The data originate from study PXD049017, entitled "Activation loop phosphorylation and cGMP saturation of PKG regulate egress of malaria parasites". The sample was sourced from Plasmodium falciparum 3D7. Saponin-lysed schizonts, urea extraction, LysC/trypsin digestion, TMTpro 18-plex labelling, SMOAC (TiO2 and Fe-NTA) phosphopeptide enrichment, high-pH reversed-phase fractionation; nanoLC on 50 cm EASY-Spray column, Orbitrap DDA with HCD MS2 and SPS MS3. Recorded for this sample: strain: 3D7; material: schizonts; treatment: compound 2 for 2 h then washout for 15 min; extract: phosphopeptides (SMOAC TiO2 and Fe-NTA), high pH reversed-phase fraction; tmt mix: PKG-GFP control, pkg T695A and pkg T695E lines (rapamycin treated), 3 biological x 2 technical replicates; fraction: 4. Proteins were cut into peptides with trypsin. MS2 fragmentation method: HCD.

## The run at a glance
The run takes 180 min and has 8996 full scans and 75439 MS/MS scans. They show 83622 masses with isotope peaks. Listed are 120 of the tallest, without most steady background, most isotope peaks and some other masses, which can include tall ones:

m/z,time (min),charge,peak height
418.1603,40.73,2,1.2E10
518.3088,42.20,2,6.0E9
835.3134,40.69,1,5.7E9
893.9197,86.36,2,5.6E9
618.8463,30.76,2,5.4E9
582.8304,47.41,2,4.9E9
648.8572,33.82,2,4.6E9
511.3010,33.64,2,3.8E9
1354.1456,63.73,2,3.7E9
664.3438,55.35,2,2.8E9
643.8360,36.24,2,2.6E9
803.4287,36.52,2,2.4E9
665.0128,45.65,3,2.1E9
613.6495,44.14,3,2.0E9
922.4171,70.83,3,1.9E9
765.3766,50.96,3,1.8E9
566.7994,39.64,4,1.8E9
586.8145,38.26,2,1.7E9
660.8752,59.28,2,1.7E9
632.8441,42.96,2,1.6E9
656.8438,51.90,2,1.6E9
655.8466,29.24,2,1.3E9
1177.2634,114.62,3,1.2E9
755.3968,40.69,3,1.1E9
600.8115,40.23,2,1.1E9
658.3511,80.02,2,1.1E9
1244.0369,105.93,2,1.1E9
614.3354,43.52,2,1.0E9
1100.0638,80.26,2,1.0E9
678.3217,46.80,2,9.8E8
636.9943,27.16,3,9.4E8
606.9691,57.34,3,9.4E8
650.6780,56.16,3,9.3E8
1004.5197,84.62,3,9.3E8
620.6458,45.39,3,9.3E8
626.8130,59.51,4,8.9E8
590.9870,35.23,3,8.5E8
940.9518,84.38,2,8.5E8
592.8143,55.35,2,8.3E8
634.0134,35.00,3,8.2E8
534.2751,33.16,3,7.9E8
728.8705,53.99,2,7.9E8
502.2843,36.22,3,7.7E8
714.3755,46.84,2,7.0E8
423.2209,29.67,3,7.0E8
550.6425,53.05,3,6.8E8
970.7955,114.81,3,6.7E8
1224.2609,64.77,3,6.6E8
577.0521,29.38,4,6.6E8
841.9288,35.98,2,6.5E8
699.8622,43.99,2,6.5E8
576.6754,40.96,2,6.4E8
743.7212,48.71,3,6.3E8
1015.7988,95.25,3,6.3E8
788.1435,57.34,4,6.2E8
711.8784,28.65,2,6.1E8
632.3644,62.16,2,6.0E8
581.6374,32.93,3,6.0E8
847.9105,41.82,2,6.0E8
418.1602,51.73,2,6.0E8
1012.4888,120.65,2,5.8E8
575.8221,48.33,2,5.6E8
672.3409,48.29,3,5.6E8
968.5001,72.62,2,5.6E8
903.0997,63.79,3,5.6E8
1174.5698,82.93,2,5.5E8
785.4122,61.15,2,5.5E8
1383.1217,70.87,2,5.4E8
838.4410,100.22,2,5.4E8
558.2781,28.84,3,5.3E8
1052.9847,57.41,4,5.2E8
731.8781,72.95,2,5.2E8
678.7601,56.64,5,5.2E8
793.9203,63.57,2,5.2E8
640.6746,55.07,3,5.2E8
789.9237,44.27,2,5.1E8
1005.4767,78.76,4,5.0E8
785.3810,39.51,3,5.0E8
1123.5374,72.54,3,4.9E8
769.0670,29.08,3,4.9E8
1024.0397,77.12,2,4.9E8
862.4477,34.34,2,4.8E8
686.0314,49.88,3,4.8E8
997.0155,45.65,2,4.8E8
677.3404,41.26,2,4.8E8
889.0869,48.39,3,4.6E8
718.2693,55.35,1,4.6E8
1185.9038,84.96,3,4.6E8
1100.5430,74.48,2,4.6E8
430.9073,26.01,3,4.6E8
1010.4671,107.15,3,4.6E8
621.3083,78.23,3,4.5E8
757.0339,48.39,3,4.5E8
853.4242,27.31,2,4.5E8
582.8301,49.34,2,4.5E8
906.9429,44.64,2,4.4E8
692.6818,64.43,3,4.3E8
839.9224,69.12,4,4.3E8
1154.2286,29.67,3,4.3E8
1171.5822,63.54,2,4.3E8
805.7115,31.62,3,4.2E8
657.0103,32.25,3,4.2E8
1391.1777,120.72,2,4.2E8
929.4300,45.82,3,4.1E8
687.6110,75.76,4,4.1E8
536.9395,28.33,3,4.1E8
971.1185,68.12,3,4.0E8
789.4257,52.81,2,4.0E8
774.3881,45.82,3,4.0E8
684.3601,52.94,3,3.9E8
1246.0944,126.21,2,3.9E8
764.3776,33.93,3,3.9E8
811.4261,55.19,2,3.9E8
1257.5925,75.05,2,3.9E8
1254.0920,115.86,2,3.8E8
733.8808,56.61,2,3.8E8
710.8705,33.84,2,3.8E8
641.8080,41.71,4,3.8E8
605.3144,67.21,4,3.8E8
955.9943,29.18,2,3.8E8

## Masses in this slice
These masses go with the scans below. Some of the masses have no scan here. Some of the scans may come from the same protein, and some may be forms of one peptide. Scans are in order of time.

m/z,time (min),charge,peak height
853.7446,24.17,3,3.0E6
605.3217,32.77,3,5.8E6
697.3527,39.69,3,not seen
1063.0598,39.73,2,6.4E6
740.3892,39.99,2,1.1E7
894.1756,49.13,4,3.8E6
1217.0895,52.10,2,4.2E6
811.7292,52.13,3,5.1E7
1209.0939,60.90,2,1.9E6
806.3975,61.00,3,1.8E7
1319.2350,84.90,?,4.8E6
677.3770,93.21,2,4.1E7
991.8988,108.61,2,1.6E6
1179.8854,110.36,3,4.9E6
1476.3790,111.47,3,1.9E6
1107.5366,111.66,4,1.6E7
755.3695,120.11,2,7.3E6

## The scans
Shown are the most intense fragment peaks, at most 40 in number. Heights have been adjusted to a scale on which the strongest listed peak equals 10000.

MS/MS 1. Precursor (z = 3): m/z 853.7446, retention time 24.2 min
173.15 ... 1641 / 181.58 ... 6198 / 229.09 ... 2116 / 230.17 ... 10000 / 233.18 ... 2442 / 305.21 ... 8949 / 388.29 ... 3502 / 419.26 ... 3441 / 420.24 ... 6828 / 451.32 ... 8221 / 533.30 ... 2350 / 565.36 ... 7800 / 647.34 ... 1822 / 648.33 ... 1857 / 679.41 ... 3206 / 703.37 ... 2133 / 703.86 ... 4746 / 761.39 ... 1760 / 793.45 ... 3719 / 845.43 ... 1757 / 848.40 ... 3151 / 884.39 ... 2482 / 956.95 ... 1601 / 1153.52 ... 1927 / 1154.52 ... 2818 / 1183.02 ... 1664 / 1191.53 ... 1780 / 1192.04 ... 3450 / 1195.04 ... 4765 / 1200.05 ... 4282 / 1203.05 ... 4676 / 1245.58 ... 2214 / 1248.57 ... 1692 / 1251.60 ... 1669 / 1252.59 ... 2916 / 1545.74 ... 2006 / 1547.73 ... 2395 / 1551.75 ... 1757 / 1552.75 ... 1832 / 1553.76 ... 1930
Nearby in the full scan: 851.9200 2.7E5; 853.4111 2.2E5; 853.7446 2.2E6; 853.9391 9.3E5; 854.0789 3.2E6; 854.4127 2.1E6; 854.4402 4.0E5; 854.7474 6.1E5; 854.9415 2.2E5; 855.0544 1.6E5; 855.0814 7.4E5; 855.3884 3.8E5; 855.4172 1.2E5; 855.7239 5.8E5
Matches:
1) [TMTpro]-NNNNYNDNRNNN[Deamidated]NNNK[TMTpro]: possible, 45%
2) [TMTpro]-NNNNYNDNRN[Deamidated]NNNNNK[TMTpro]: unlikely, 15%
3) [TMTpro]-NNNNYN[Deamidated]DNRNNNNNNK[TMTpro]: unlikely, 15%
4) [TMTpro]-NNNNYNDN[Deamidated]RNNNNNNK[TMTpro]: unlikely, 10%
Source protein: SUZ domain-containing protein, putative (PF3D7_0218200, C6S3B8)
Peaks accounted for, taking the likeliest candidate: 305.21 -> whole tag, 419.26 -> b1, 451.32 -> y1, 533.30 -> b2, 565.36 -> y2, 647.34 -> b3, 679.41 -> y3, 703.86 -> y9^2+, 761.39 -> b4, 793.45 -> y4, 956.95 -> y13^2+, 1153.52 -> b7

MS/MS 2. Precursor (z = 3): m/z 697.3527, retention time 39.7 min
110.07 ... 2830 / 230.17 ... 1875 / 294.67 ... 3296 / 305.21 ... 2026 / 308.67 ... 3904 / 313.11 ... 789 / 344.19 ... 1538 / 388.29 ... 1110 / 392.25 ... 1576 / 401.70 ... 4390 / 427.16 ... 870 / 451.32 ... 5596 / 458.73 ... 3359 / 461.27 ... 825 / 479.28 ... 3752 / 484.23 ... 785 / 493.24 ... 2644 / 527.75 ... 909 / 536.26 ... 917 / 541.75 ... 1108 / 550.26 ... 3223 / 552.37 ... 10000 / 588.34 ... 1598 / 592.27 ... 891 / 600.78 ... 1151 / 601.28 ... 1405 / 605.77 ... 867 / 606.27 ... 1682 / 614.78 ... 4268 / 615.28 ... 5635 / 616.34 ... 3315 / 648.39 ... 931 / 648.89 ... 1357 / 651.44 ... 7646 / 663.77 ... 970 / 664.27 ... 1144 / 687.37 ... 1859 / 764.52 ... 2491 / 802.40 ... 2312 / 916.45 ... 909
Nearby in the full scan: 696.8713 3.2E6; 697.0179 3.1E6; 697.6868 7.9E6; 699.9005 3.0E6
Matches:
1) [TMTpro]-SSHADNS[Phospho]NEIVTK[TMTpro]: confident, 99%
Source protein: SUZ domain-containing protein, putative (PF3D7_0218200, C6S3B8)
Peaks accounted for: 110.07 -> imm(H), 305.21 -> whole tag, 308.67 -> b3^2+, 344.19 -> b4^2+, 392.25 -> b1, 401.70 -> b5^2+, 451.32 -> y1, 458.73 -> b6^2+, 461.27 -> b2-H2O, 479.28 -> b2, 493.24 -> b7-H3PO4^2+, 550.26 -> b8-H3PO4^2+, 552.37 -> y2, 588.34 -> a3, 614.78 -> b9-H3PO4^2+, 615.28 -> b9-H3PO4^2+ 13C, 616.34 -> b3, 651.44 -> y3, 663.77 -> b9^2+, 664.27 -> b9^2+ 13C, 687.37 -> b4, 764.52 -> y4, 802.40 -> b5, 916.45 -> b6

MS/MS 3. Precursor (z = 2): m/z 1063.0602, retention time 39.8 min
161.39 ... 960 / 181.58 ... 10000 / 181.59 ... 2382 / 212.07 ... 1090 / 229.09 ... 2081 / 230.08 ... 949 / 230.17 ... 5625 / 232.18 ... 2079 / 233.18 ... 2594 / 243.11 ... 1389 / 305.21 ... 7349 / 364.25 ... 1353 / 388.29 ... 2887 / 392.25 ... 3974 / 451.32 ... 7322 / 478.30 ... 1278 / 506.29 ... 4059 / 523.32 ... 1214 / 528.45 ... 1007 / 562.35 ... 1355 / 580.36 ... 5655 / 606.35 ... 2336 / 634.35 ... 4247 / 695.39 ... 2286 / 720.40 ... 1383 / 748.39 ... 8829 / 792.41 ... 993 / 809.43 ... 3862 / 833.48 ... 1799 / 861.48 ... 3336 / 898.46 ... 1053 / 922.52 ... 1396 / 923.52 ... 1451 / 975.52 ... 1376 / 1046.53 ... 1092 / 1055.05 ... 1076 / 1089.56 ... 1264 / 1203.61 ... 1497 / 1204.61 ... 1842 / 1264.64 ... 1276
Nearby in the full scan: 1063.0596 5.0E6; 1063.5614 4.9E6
Matches:
1) [TMTpro]-SNQNINNNINDEK[TMTpro]: confident, 99%
Source protein: Activator of Hsp90 ATPase (PF3D7_0306200, O97244)
Peaks accounted for: 229.09 -> internal-NN, 230.08 -> internal-ND, 243.11 -> internal-NQ, 305.21 -> whole tag, 364.25 -> a1, 392.25 -> b1, 451.32 -> y1, 478.30 -> a2, 506.29 -> b2, 562.35 -> y2-H2O, 580.36 -> y2, 606.35 -> a3, 634.35 -> b3, 695.39 -> y3, 720.40 -> a4, 748.39 -> b4, 792.41 -> y4-NH3, 809.43 -> y4, 833.48 -> a5, 861.48 -> b5, 922.52 -> y5, 923.52 -> y5 13C, 975.52 -> b6, 1089.56 -> b7, 1203.61 -> b8, 1204.61 -> b8 13C, 1264.64 -> y8

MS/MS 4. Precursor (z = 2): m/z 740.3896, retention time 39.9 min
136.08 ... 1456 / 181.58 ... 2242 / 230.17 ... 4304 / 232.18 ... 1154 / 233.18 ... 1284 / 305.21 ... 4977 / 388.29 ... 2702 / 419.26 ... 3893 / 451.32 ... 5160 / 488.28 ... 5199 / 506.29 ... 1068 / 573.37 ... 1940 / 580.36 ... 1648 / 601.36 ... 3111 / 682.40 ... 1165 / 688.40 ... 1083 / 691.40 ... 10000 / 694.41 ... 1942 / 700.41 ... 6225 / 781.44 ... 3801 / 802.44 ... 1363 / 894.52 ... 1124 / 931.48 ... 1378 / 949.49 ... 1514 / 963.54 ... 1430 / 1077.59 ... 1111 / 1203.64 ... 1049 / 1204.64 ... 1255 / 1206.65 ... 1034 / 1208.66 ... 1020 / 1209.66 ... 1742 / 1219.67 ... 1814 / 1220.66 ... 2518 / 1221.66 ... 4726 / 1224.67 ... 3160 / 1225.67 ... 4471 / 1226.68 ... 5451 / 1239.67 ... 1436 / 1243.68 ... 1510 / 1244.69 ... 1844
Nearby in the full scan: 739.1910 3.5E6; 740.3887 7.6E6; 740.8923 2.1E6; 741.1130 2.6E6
Matches:
1) [TMTpro]-NS[Phospho]ISNEK[TMTpro]: confident, 98%
Source protein: Nascent polypeptide-associated complex subunit beta (PF3D7_1426100, Q8ILK2)
Peaks accounted for: 305.21 -> whole tag, 419.26 -> b1, 451.32 -> y1, 488.28 -> b2-H3PO4, 580.36 -> y2, 601.36 -> b3-H3PO4, 688.40 -> b4-H3PO4, 691.40 -> p-H3PO4^2+, 694.41 -> y3, 781.44 -> y4, 802.44 -> b5-H3PO4, 894.52 -> y5, 931.48 -> b6-H3PO4, 963.54 -> y6-H3PO4

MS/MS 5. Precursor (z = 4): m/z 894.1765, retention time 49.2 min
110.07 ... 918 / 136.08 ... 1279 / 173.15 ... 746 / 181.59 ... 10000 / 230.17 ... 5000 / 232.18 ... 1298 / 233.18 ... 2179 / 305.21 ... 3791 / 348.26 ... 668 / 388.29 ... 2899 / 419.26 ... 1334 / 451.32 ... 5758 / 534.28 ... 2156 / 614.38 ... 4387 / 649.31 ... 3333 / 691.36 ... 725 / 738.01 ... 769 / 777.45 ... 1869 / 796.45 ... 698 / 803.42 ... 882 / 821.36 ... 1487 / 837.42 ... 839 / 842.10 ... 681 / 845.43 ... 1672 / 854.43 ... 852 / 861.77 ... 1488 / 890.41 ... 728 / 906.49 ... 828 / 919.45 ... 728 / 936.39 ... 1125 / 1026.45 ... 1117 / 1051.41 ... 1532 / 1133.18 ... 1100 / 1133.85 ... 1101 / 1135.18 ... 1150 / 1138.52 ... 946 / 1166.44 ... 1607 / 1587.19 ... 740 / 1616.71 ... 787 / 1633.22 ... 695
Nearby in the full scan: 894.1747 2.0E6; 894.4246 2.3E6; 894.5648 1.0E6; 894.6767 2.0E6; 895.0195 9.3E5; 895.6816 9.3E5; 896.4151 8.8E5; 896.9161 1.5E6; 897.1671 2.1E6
Matches:
1) [TMTpro]-NDDGDDDDVNK[TMTpro]REDNNNNEYYK[TMTpro]: confident, 99%
Source protein: phenylalanine--tRNA ligase (PF3D7_0109800, Q8I246)
Peaks accounted for: 136.08 -> imm(Y), 305.21 -> whole tag, 419.26 -> b1, 451.32 -> y1, 534.28 -> b2, 614.38 -> y2, 649.31 -> b3, 738.01 -> b14^3+, 777.45 -> y3, 803.42 -> y14^3+, 821.36 -> b5, 906.49 -> y4, 936.39 -> b6, 1051.41 -> b7, 1166.44 -> b8

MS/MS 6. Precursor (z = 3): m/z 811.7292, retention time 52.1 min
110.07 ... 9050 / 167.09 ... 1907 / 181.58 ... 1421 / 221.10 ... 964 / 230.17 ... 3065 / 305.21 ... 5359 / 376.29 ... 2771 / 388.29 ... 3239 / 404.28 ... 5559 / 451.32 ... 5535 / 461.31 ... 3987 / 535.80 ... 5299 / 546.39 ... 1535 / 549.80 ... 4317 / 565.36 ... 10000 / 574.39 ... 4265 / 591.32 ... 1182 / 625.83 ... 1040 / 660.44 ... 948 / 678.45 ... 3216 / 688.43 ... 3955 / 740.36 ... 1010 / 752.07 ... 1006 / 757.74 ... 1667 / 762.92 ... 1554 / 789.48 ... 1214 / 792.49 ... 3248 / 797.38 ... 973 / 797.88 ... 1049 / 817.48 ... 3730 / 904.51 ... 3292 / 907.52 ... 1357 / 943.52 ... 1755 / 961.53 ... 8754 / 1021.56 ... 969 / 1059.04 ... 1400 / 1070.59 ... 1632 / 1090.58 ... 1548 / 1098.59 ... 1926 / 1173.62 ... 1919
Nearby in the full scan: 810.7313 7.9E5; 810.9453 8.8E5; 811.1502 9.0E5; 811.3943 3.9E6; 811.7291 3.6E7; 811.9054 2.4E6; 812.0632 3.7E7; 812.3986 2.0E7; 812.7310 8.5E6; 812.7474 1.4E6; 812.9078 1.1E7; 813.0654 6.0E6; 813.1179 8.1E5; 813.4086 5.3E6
Matches:
1) [TMTpro]-VGINESGHM[Oxidation]S[Phospho]NDNINK[TMTpro]: confident, 99%
Source protein: SUZ domain-containing protein, putative (PF3D7_0218200, C6S3B8)
Peaks accounted for: 110.07 -> imm(H), 305.21 -> whole tag, 376.29 -> a1, 404.28 -> b1, 451.32 -> y1, 461.31 -> b2, 546.39 -> a3, 549.80 -> b8^2+, 565.36 -> y2, 574.39 -> b3, 660.44 -> y3-H2O, 678.45 -> y3, 688.43 -> b4, 789.48 -> a5, 792.49 -> y4, 817.48 -> b5, 904.51 -> b6, 907.52 -> y5, 943.52 -> b7-H2O, 961.53 -> b7, 1021.56 -> y6, 1070.59 -> a8, 1090.58 -> y7-H3PO4, 1098.59 -> b8

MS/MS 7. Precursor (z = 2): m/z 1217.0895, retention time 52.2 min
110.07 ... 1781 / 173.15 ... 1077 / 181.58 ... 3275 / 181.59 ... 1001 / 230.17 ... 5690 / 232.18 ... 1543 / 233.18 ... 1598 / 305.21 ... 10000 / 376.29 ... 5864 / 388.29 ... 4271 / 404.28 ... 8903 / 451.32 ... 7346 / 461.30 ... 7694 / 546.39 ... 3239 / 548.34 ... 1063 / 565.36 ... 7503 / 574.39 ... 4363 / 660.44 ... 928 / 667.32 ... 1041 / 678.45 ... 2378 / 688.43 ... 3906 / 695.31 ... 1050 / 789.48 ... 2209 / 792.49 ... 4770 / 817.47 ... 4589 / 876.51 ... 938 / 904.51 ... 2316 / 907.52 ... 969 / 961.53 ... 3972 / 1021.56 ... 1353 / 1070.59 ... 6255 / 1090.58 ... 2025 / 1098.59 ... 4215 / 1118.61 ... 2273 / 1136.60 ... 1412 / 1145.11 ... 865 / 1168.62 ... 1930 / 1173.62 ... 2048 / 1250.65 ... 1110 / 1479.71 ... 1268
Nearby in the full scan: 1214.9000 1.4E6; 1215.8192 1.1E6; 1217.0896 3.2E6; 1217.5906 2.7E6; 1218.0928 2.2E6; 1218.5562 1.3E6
The same neutral mass as scan 6, at another charge and at about the same time. Shared peaks include scan 6's b7, b8, y1, y2, y3, y4, y5 and y6.
Matches:
1) [TMTpro]-VGINESGHM[Oxidation]S[Phospho]NDNINK[TMTpro]: confident, 99%
Source protein: SUZ domain-containing protein, putative (PF3D7_0218200, C6S3B8)
Peaks accounted for: 110.07 -> imm(H), 305.21 -> whole tag, 376.29 -> a1, 404.28 -> b1, 451.32 -> y1, 461.30 -> b2, 546.39 -> a3, 548.34 -> y2-NH3, 565.36 -> y2, 574.39 -> b3, 660.44 -> y3-H2O, 678.45 -> y3, 688.43 -> b4, 789.48 -> a5, 792.49 -> y4, 817.47 -> b5, 876.51 -> a6, 904.51 -> b6, 907.52 -> y5, 961.53 -> b7, 1021.56 -> y6, 1070.59 -> a8, 1090.58 -> y7-H3PO4, 1098.59 -> b8

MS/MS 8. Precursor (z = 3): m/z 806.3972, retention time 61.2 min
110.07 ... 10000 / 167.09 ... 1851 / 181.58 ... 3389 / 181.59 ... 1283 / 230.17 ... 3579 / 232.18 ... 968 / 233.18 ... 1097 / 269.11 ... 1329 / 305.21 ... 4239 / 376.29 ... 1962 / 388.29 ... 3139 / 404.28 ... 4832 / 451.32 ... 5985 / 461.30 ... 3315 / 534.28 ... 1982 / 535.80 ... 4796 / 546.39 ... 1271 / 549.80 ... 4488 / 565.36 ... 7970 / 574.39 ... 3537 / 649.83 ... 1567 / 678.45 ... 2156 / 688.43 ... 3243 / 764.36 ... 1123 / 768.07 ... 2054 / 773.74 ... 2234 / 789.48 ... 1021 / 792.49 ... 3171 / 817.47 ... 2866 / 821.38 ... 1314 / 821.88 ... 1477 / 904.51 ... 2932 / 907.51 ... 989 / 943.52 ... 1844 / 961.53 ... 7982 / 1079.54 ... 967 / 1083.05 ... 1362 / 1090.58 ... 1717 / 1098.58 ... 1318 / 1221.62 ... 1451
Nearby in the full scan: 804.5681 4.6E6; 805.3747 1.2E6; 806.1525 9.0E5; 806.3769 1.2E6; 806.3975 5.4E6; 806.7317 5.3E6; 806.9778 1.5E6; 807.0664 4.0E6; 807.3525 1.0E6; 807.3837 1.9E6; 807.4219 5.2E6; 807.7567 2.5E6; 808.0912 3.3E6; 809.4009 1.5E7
Relative to scan 7, this peptide measures about 15.99 Da lighter. Recurring here: that scan's b6, b7, b8, y1, y2, y3, y4 and y5.
Matches:
1) [TMTpro]-VGINESGHMS[Phospho]NDNINK[TMTpro]: confident, 99%
Source protein: SUZ domain-containing protein, putative (PF3D7_0218200, C6S3B8)
Peaks accounted for: 110.07 -> imm(H), 269.11 -> internal-HM, 305.21 -> whole tag, 376.29 -> a1, 404.28 -> b1, 451.32 -> y1, 461.30 -> b2, 546.39 -> a3, 549.80 -> b8^2+, 565.36 -> y2, 574.39 -> b3, 649.83 -> b10-H3PO4^2+, 678.45 -> y3, 688.43 -> b4, 764.36 -> b12-H3PO4^2+, 773.74 -> p-H3PO4^3+, 789.48 -> a5, 792.49 -> y4, 817.47 -> b5, 821.38 -> b13-H3PO4^2+, 821.88 -> b13-H3PO4^2+ 13C, 904.51 -> b6, 907.51 -> y5, 943.52 -> b7-H2O, 961.53 -> b7, 1090.58 -> y7-H3PO4, 1098.58 -> b8, 1221.62 -> y8-H3PO4

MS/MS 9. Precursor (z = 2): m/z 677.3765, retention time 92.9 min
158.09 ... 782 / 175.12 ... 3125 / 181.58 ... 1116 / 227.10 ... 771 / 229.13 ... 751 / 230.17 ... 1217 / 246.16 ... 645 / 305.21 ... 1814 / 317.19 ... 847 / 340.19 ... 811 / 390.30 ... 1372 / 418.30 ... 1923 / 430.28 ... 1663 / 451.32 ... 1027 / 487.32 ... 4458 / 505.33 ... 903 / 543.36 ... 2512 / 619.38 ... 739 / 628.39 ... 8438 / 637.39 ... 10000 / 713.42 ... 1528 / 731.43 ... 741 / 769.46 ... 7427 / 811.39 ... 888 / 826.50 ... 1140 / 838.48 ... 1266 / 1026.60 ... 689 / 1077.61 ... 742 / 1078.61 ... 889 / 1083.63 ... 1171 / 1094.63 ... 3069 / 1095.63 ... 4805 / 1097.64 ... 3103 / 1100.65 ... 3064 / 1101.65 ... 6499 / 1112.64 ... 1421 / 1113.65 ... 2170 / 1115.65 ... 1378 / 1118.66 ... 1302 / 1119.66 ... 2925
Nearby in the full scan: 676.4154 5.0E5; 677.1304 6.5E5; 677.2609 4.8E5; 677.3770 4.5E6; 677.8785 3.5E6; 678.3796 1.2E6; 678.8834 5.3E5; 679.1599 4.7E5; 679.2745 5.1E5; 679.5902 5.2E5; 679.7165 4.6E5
Matches:
1) [TMTpro]-IS[Phospho]PEILAAR: confident, 99%
Source protein: Nascent polypeptide-associated complex subunit beta (PF3D7_1426100, Q8ILK2)
Peaks accounted for: 158.09 -> y1-NH3, 175.12 -> y1, 227.10 -> internal-PE, 229.13 -> y2-NH3, 246.16 -> y2, 305.21 -> whole tag, 317.19 -> y3, 340.19 -> internal-PEI, 390.30 -> a1, 418.30 -> b1, 430.28 -> y4, 487.32 -> b2-H3PO4, 543.36 -> y5, 628.39 -> p-H3PO4^2+, 713.42 -> b4-H3PO4, 769.46 -> y7, 811.39 -> b4, 826.50 -> b5-H3PO4, 838.48 -> y8-H3PO4

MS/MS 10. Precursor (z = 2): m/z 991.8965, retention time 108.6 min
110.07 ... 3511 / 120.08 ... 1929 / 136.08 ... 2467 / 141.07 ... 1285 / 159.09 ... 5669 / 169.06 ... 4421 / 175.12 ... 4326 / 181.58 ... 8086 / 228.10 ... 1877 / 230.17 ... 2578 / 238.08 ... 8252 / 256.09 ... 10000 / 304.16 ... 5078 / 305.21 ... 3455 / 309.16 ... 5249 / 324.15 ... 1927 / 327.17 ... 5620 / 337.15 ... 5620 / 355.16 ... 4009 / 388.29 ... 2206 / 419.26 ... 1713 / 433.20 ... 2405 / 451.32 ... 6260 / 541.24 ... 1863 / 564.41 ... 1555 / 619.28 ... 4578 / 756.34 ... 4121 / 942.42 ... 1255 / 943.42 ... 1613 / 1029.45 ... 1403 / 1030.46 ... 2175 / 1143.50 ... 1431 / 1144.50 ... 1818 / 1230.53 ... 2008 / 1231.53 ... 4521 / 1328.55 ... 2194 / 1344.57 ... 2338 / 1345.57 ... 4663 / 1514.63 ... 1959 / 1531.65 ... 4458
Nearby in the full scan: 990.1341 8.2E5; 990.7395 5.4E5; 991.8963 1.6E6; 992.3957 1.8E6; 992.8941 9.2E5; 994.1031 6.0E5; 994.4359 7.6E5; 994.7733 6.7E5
Matches:
1) [Acetyl]-SGS[Phospho]VWNSNSWHWEER: likely, 75%
2) [Acetyl]-S[Phospho]GSVWNSNSWHWEER: unlikely, 25%
Source protein: Activator of Hsp90 ATPase (PF3D7_0306200, O97244)
Peaks accounted for, taking the likeliest candidate: 110.07 -> imm(H), 159.09 -> imm(W), 169.06 -> b2-H2O, 175.12 -> y1, 256.09 -> b3-H3PO4, 304.16 -> y2, 324.15 -> internal-WH, 355.16 -> b4-H3PO4, 433.20 -> y3, 541.24 -> b5-H3PO4, 619.28 -> y4, 756.34 -> y5, 942.42 -> y6, 1029.45 -> y7, 1143.50 -> y8, 1144.50 -> y8 13C, 1230.53 -> y9, 1344.57 -> y10

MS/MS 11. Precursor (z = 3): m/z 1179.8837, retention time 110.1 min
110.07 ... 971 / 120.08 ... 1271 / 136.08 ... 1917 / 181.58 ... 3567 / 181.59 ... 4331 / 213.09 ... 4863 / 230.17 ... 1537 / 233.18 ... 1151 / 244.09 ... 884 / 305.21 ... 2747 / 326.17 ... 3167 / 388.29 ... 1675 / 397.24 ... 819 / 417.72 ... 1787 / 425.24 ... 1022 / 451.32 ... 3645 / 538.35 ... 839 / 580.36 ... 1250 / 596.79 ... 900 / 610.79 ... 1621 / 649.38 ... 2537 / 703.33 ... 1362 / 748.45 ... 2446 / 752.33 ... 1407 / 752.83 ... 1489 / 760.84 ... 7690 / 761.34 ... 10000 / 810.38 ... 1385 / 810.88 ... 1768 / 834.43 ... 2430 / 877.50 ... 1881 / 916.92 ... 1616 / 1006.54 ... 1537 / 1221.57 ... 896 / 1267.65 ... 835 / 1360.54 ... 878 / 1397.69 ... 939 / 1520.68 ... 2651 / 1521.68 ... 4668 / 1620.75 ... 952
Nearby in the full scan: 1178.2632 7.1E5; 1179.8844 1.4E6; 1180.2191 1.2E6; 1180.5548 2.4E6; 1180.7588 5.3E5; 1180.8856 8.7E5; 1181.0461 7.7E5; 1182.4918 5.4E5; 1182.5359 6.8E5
Matches:
1) [TMTpro]-REEDEQEANDVPDLVENFEEVS[Phospho]K[TMTpro]E: probable, 90%
Source protein: Nascent polypeptide-associated complex subunit beta (PF3D7_1426100, Q8ILK2)
Peaks accounted for: 120.08 -> imm(F), 305.21 -> whole tag, 326.17 -> internal-PDL, 417.72 -> b4^2+, 425.24 -> internal-VPDL, 580.36 -> y2, 610.79 -> b7^2+, 649.38 -> y3-H3PO4, 703.33 -> b9^2+, 748.45 -> y4-H3PO4, 752.33 -> b10-NH3^2+, 752.83 -> b10-NH3^2+ 13C, 760.84 -> b10^2+, 761.34 -> b10^2+ 13C, 810.38 -> b11^2+, 810.88 -> b11^2+ 13C, 834.43 -> b4, 877.50 -> y5-H3PO4, 1006.54 -> y6-H3PO4, 1267.65 -> y8-H3PO4, 1520.68 -> b10, 1521.68 -> b10 13C

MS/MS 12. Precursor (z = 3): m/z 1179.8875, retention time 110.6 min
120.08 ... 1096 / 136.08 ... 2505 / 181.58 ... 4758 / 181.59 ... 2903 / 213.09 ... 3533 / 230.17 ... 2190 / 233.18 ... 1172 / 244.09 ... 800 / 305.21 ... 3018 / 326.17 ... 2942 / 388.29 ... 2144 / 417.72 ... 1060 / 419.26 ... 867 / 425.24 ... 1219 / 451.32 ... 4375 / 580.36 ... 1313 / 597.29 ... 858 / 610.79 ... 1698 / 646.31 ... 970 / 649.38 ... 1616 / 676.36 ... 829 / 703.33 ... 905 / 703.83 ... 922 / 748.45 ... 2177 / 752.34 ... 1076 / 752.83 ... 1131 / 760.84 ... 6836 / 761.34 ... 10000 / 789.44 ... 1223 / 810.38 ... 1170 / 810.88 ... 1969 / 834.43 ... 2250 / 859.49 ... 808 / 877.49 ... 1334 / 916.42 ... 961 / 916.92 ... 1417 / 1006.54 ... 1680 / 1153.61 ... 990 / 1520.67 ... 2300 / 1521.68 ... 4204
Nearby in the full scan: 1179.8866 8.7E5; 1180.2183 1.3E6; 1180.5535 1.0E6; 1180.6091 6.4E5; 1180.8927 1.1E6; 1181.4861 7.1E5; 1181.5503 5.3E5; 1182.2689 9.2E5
The same precursor as scan 11. Recurring here: that scan's b4, b4^2+, b7^2+, b9^2+, b10, b10^2+, b11^2+ and y2.
Matches:
1) [TMTpro]-REEDEQEANDVPDLVENFEEVS[Phospho]K[TMTpro]E: confident, 99%
Source protein: Nascent polypeptide-associated complex subunit beta (PF3D7_1426100, Q8ILK2)
Peaks accounted for: 120.08 -> imm(F), 305.21 -> whole tag, 326.17 -> internal-PDL, 417.72 -> b4^2+, 425.24 -> internal-VPDL, 580.36 -> y2, 610.79 -> b7^2+, 646.31 -> b8^2+, 649.38 -> y3-H3PO4, 703.33 -> b9^2+, 703.83 -> b9^2+ 13C, 748.45 -> y4-H3PO4, 752.34 -> b10-NH3^2+, 752.83 -> b10-NH3^2+ 13C, 760.84 -> b10^2+, 761.34 -> b10^2+ 13C, 810.38 -> b11^2+, 810.88 -> b11^2+ 13C, 834.43 -> b4, 877.49 -> y5-H3PO4, 916.42 -> b13^2+, 916.92 -> b13^2+ 13C, 1006.54 -> y6-H3PO4, 1153.61 -> y7-H3PO4, 1520.67 -> b10, 1521.68 -> b10 13C

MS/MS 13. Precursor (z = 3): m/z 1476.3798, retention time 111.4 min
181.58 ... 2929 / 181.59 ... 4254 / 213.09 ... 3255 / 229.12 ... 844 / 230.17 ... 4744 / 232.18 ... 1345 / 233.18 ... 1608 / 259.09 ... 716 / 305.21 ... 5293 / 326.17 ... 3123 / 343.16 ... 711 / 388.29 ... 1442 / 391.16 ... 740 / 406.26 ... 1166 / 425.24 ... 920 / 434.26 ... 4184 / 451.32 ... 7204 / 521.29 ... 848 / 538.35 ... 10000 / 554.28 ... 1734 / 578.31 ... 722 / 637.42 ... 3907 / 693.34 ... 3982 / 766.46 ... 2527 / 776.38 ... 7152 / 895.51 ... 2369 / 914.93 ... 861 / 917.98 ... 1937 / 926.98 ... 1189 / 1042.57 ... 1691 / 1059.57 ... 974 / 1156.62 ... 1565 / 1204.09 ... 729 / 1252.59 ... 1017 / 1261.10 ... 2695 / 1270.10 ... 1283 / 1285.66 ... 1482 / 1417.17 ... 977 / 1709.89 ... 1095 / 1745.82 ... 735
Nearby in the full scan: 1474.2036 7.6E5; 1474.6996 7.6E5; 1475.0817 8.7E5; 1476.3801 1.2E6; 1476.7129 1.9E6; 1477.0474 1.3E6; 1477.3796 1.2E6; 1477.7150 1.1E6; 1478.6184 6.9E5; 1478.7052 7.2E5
Matches:
1) [TMTpro]-ESGDT[Phospho]PK[TMTpro]REEDEQEANDVPDLVENFEEVSK[TMTpro]: confident, 99%
Source protein: Nascent polypeptide-associated complex subunit beta (PF3D7_1426100, Q8ILK2)
Peaks accounted for: 213.09 -> internal-PD, 229.12 -> internal-DL, 259.09 -> internal-EE, 305.21 -> whole tag, 326.17 -> internal-PDL, 343.16 -> internal-VEN, 391.16 -> internal-ENF, 406.26 -> a1, 425.24 -> internal-VPDL, 434.26 -> b1, 451.32 -> y1, 521.29 -> b2, 538.35 -> y2, 554.28 -> internal-PDLVE, 578.31 -> b3, 637.42 -> y3, 693.34 -> b4, 766.46 -> y4, 776.38 -> b5-H3PO4, 895.51 -> y5, 917.98 -> b11-H3PO4^2+, 1042.57 -> y6, 1059.57 -> internal-PK[TMTpro]REED, 1156.62 -> y7, 1261.10 -> b17-H3PO4^2+, 1285.66 -> y8, 1709.89 -> y12

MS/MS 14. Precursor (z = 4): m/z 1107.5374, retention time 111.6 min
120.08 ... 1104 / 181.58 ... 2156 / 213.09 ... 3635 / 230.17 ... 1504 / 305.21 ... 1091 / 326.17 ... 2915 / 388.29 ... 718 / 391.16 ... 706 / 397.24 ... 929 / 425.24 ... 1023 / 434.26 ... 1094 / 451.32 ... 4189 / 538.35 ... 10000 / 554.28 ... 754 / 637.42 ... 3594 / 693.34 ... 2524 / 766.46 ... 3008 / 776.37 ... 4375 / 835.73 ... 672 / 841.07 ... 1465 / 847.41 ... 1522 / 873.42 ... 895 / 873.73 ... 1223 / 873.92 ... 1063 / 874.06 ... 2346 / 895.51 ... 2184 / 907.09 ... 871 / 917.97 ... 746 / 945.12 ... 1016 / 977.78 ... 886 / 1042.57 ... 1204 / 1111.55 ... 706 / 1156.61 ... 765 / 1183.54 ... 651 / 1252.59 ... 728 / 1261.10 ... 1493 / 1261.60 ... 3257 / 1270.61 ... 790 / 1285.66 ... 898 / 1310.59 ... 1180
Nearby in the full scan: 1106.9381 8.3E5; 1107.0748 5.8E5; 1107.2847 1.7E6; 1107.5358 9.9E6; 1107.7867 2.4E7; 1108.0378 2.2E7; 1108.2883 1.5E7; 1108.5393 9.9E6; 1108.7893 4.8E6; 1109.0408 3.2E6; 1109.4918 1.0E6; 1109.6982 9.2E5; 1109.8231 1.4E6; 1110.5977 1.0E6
Same neutral mass as scan 13, at another charge and at about the same time. Recurring here: that scan's y1, y2, y3, y4, y5, y6, y7 and y8.
Matches:
1) [TMTpro]-ESGDT[Phospho]PK[TMTpro]REEDEQEANDVPDLVENFEEVSK[TMTpro]: confident, 98%
Source protein: Nascent polypeptide-associated complex subunit beta (PF3D7_1426100, Q8ILK2)
Peaks accounted for: 120.08 -> imm(F), 213.09 -> internal-PD, 305.21 -> whole tag, 326.17 -> internal-PDL, 391.16 -> internal-ENF, 425.24 -> internal-VPDL, 434.26 -> b1, 451.32 -> y1, 538.35 -> y2, 554.28 -> internal-PDLVE, 637.42 -> y3, 693.34 -> b4, 766.46 -> y4, 776.37 -> b5-H3PO4, 873.73 -> b17^3+, 874.06 -> b17^3+ 13C, 895.51 -> y5, 917.97 -> b11-H3PO4^2+, 1042.57 -> y6, 1156.61 -> y7, 1261.10 -> b17-H3PO4^2+, 1261.60 -> b17-H3PO4^2+ 13C, 1285.66 -> y8

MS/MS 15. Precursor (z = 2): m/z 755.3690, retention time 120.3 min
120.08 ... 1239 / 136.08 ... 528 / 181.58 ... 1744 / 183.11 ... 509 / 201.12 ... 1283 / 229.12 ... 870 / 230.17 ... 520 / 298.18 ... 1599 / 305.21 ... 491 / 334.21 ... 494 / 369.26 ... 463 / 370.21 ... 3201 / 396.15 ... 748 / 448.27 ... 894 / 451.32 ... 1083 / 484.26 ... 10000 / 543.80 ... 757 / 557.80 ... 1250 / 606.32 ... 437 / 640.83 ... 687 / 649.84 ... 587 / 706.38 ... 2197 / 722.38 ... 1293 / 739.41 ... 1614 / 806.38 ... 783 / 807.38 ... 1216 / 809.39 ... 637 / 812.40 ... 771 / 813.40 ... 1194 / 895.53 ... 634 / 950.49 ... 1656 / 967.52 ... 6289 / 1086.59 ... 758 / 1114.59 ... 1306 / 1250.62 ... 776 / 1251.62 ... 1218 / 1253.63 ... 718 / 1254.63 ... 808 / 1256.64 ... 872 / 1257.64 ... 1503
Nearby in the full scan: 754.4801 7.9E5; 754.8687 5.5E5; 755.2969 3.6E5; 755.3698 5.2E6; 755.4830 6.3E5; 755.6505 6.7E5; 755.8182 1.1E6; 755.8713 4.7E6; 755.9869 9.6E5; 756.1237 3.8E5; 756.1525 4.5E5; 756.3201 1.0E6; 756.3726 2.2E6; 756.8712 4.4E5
Matches:
1) [TMTpro]-RYDIDFPS[Phospho]L: confident, 99%
Source protein: SUZ domain-containing protein, putative (PF3D7_0218200, C6S3B8)
Peaks accounted for: 120.08 -> imm(F), 136.08 -> imm(Y), 201.12 -> y2-H3PO4, 229.12 -> internal-DI, 298.18 -> y3-H3PO4, 305.21 -> whole tag, 396.15 -> y3, 484.26 -> b5^2+, 557.80 -> b6^2+, 606.32 -> b7^2+, 640.83 -> b8-H3PO4^2+, 706.38 -> p-H3PO4^2+, 722.38 -> b3-NH3, 739.41 -> b3, 950.49 -> b5-NH3, 967.52 -> b5, 1086.59 -> a6, 1114.59 -> b6

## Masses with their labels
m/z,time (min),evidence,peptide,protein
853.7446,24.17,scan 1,[TMTpro]-NNNNYNDNRNNN[Deamidated]NNNK[TMTpro] (site uncertain),"SUZ domain-containing protein, putative (C6S3B8)"
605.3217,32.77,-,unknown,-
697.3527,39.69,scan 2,[TMTpro]-SSHADNS[Phospho]NEIVTK[TMTpro],"SUZ domain-containing protein, putative (C6S3B8)"
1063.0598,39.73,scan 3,[TMTpro]-SNQNINNNINDEK[TMTpro],Activator of Hsp90 ATPase (O97244)
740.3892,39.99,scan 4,[TMTpro]-NS[Phospho]ISNEK[TMTpro],Nascent polypeptide-associated complex subunit beta (Q8ILK2)
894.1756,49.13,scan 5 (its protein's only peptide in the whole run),[TMTpro]-NDDGDDDDVNK[TMTpro]REDNNNNEYYK[TMTpro],phenylalanine--tRNA ligase (Q8I246) (rests on one peptide)
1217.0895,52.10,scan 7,[TMTpro]-VGINESGHM[Oxidation]S[Phospho]NDNINK[TMTpro],"SUZ domain-containing protein, putative (C6S3B8)"
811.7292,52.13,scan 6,[TMTpro]-VGINESGHM[Oxidation]S[Phospho]NDNINK[TMTpro],"SUZ domain-containing protein, putative (C6S3B8)"
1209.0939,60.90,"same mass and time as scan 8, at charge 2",[TMTpro]-VGINESGHMS[Phospho]NDNINK[TMTpro],"SUZ domain-containing protein, putative (C6S3B8)"
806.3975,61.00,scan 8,[TMTpro]-VGINESGHMS[Phospho]NDNINK[TMTpro],"SUZ domain-containing protein, putative (C6S3B8)"
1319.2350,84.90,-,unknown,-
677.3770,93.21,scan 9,[TMTpro]-IS[Phospho]PEILAAR,Nascent polypeptide-associated complex subunit beta (Q8ILK2)
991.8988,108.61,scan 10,[Acetyl]-SGS[Phospho]VWNSNSWHWEER (site uncertain),Activator of Hsp90 ATPase (O97244)
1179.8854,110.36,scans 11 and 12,[TMTpro]-REEDEQEANDVPDLVENFEEVS[Phospho]K[TMTpro]E,Nascent polypeptide-associated complex subunit beta (Q8ILK2)
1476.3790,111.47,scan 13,[TMTpro]-ESGDT[Phospho]PK[TMTpro]REEDEQEANDVPDLVENFEEVSK[TMTpro],Nascent polypeptide-associated complex subunit beta (Q8ILK2)
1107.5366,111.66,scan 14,[TMTpro]-ESGDT[Phospho]PK[TMTpro]REEDEQEANDVPDLVENFEEVSK[TMTpro],Nascent polypeptide-associated complex subunit beta (Q8ILK2)
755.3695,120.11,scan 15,[TMTpro]-RYDIDFPS[Phospho]L,"SUZ domain-containing protein, putative (C6S3B8)"

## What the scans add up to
- Scans 1, 2, 6, 7, 8 and 15: 4 peptides of SUZ domain-containing protein, putative (PF3D7_0218200, C6S3B8). These scans cover residues 42-57, 193-208, 632-644 and 799-807 of its 807 residues.
- Scans 3 and 10: 2 peptides of Activator of Hsp90 ATPase (PF3D7_0306200, O97244). These scans cover residues 2-16 and 184-196 of its 349 residues.
- Scans 4, 9, 11, 12, 13 and 14: 4 peptides of Nascent polypeptide-associated complex subunit beta (PF3D7_1426100, Q8ILK2). These scans cover residues 4-12, 42-48 and 141-171 of its 171 residues.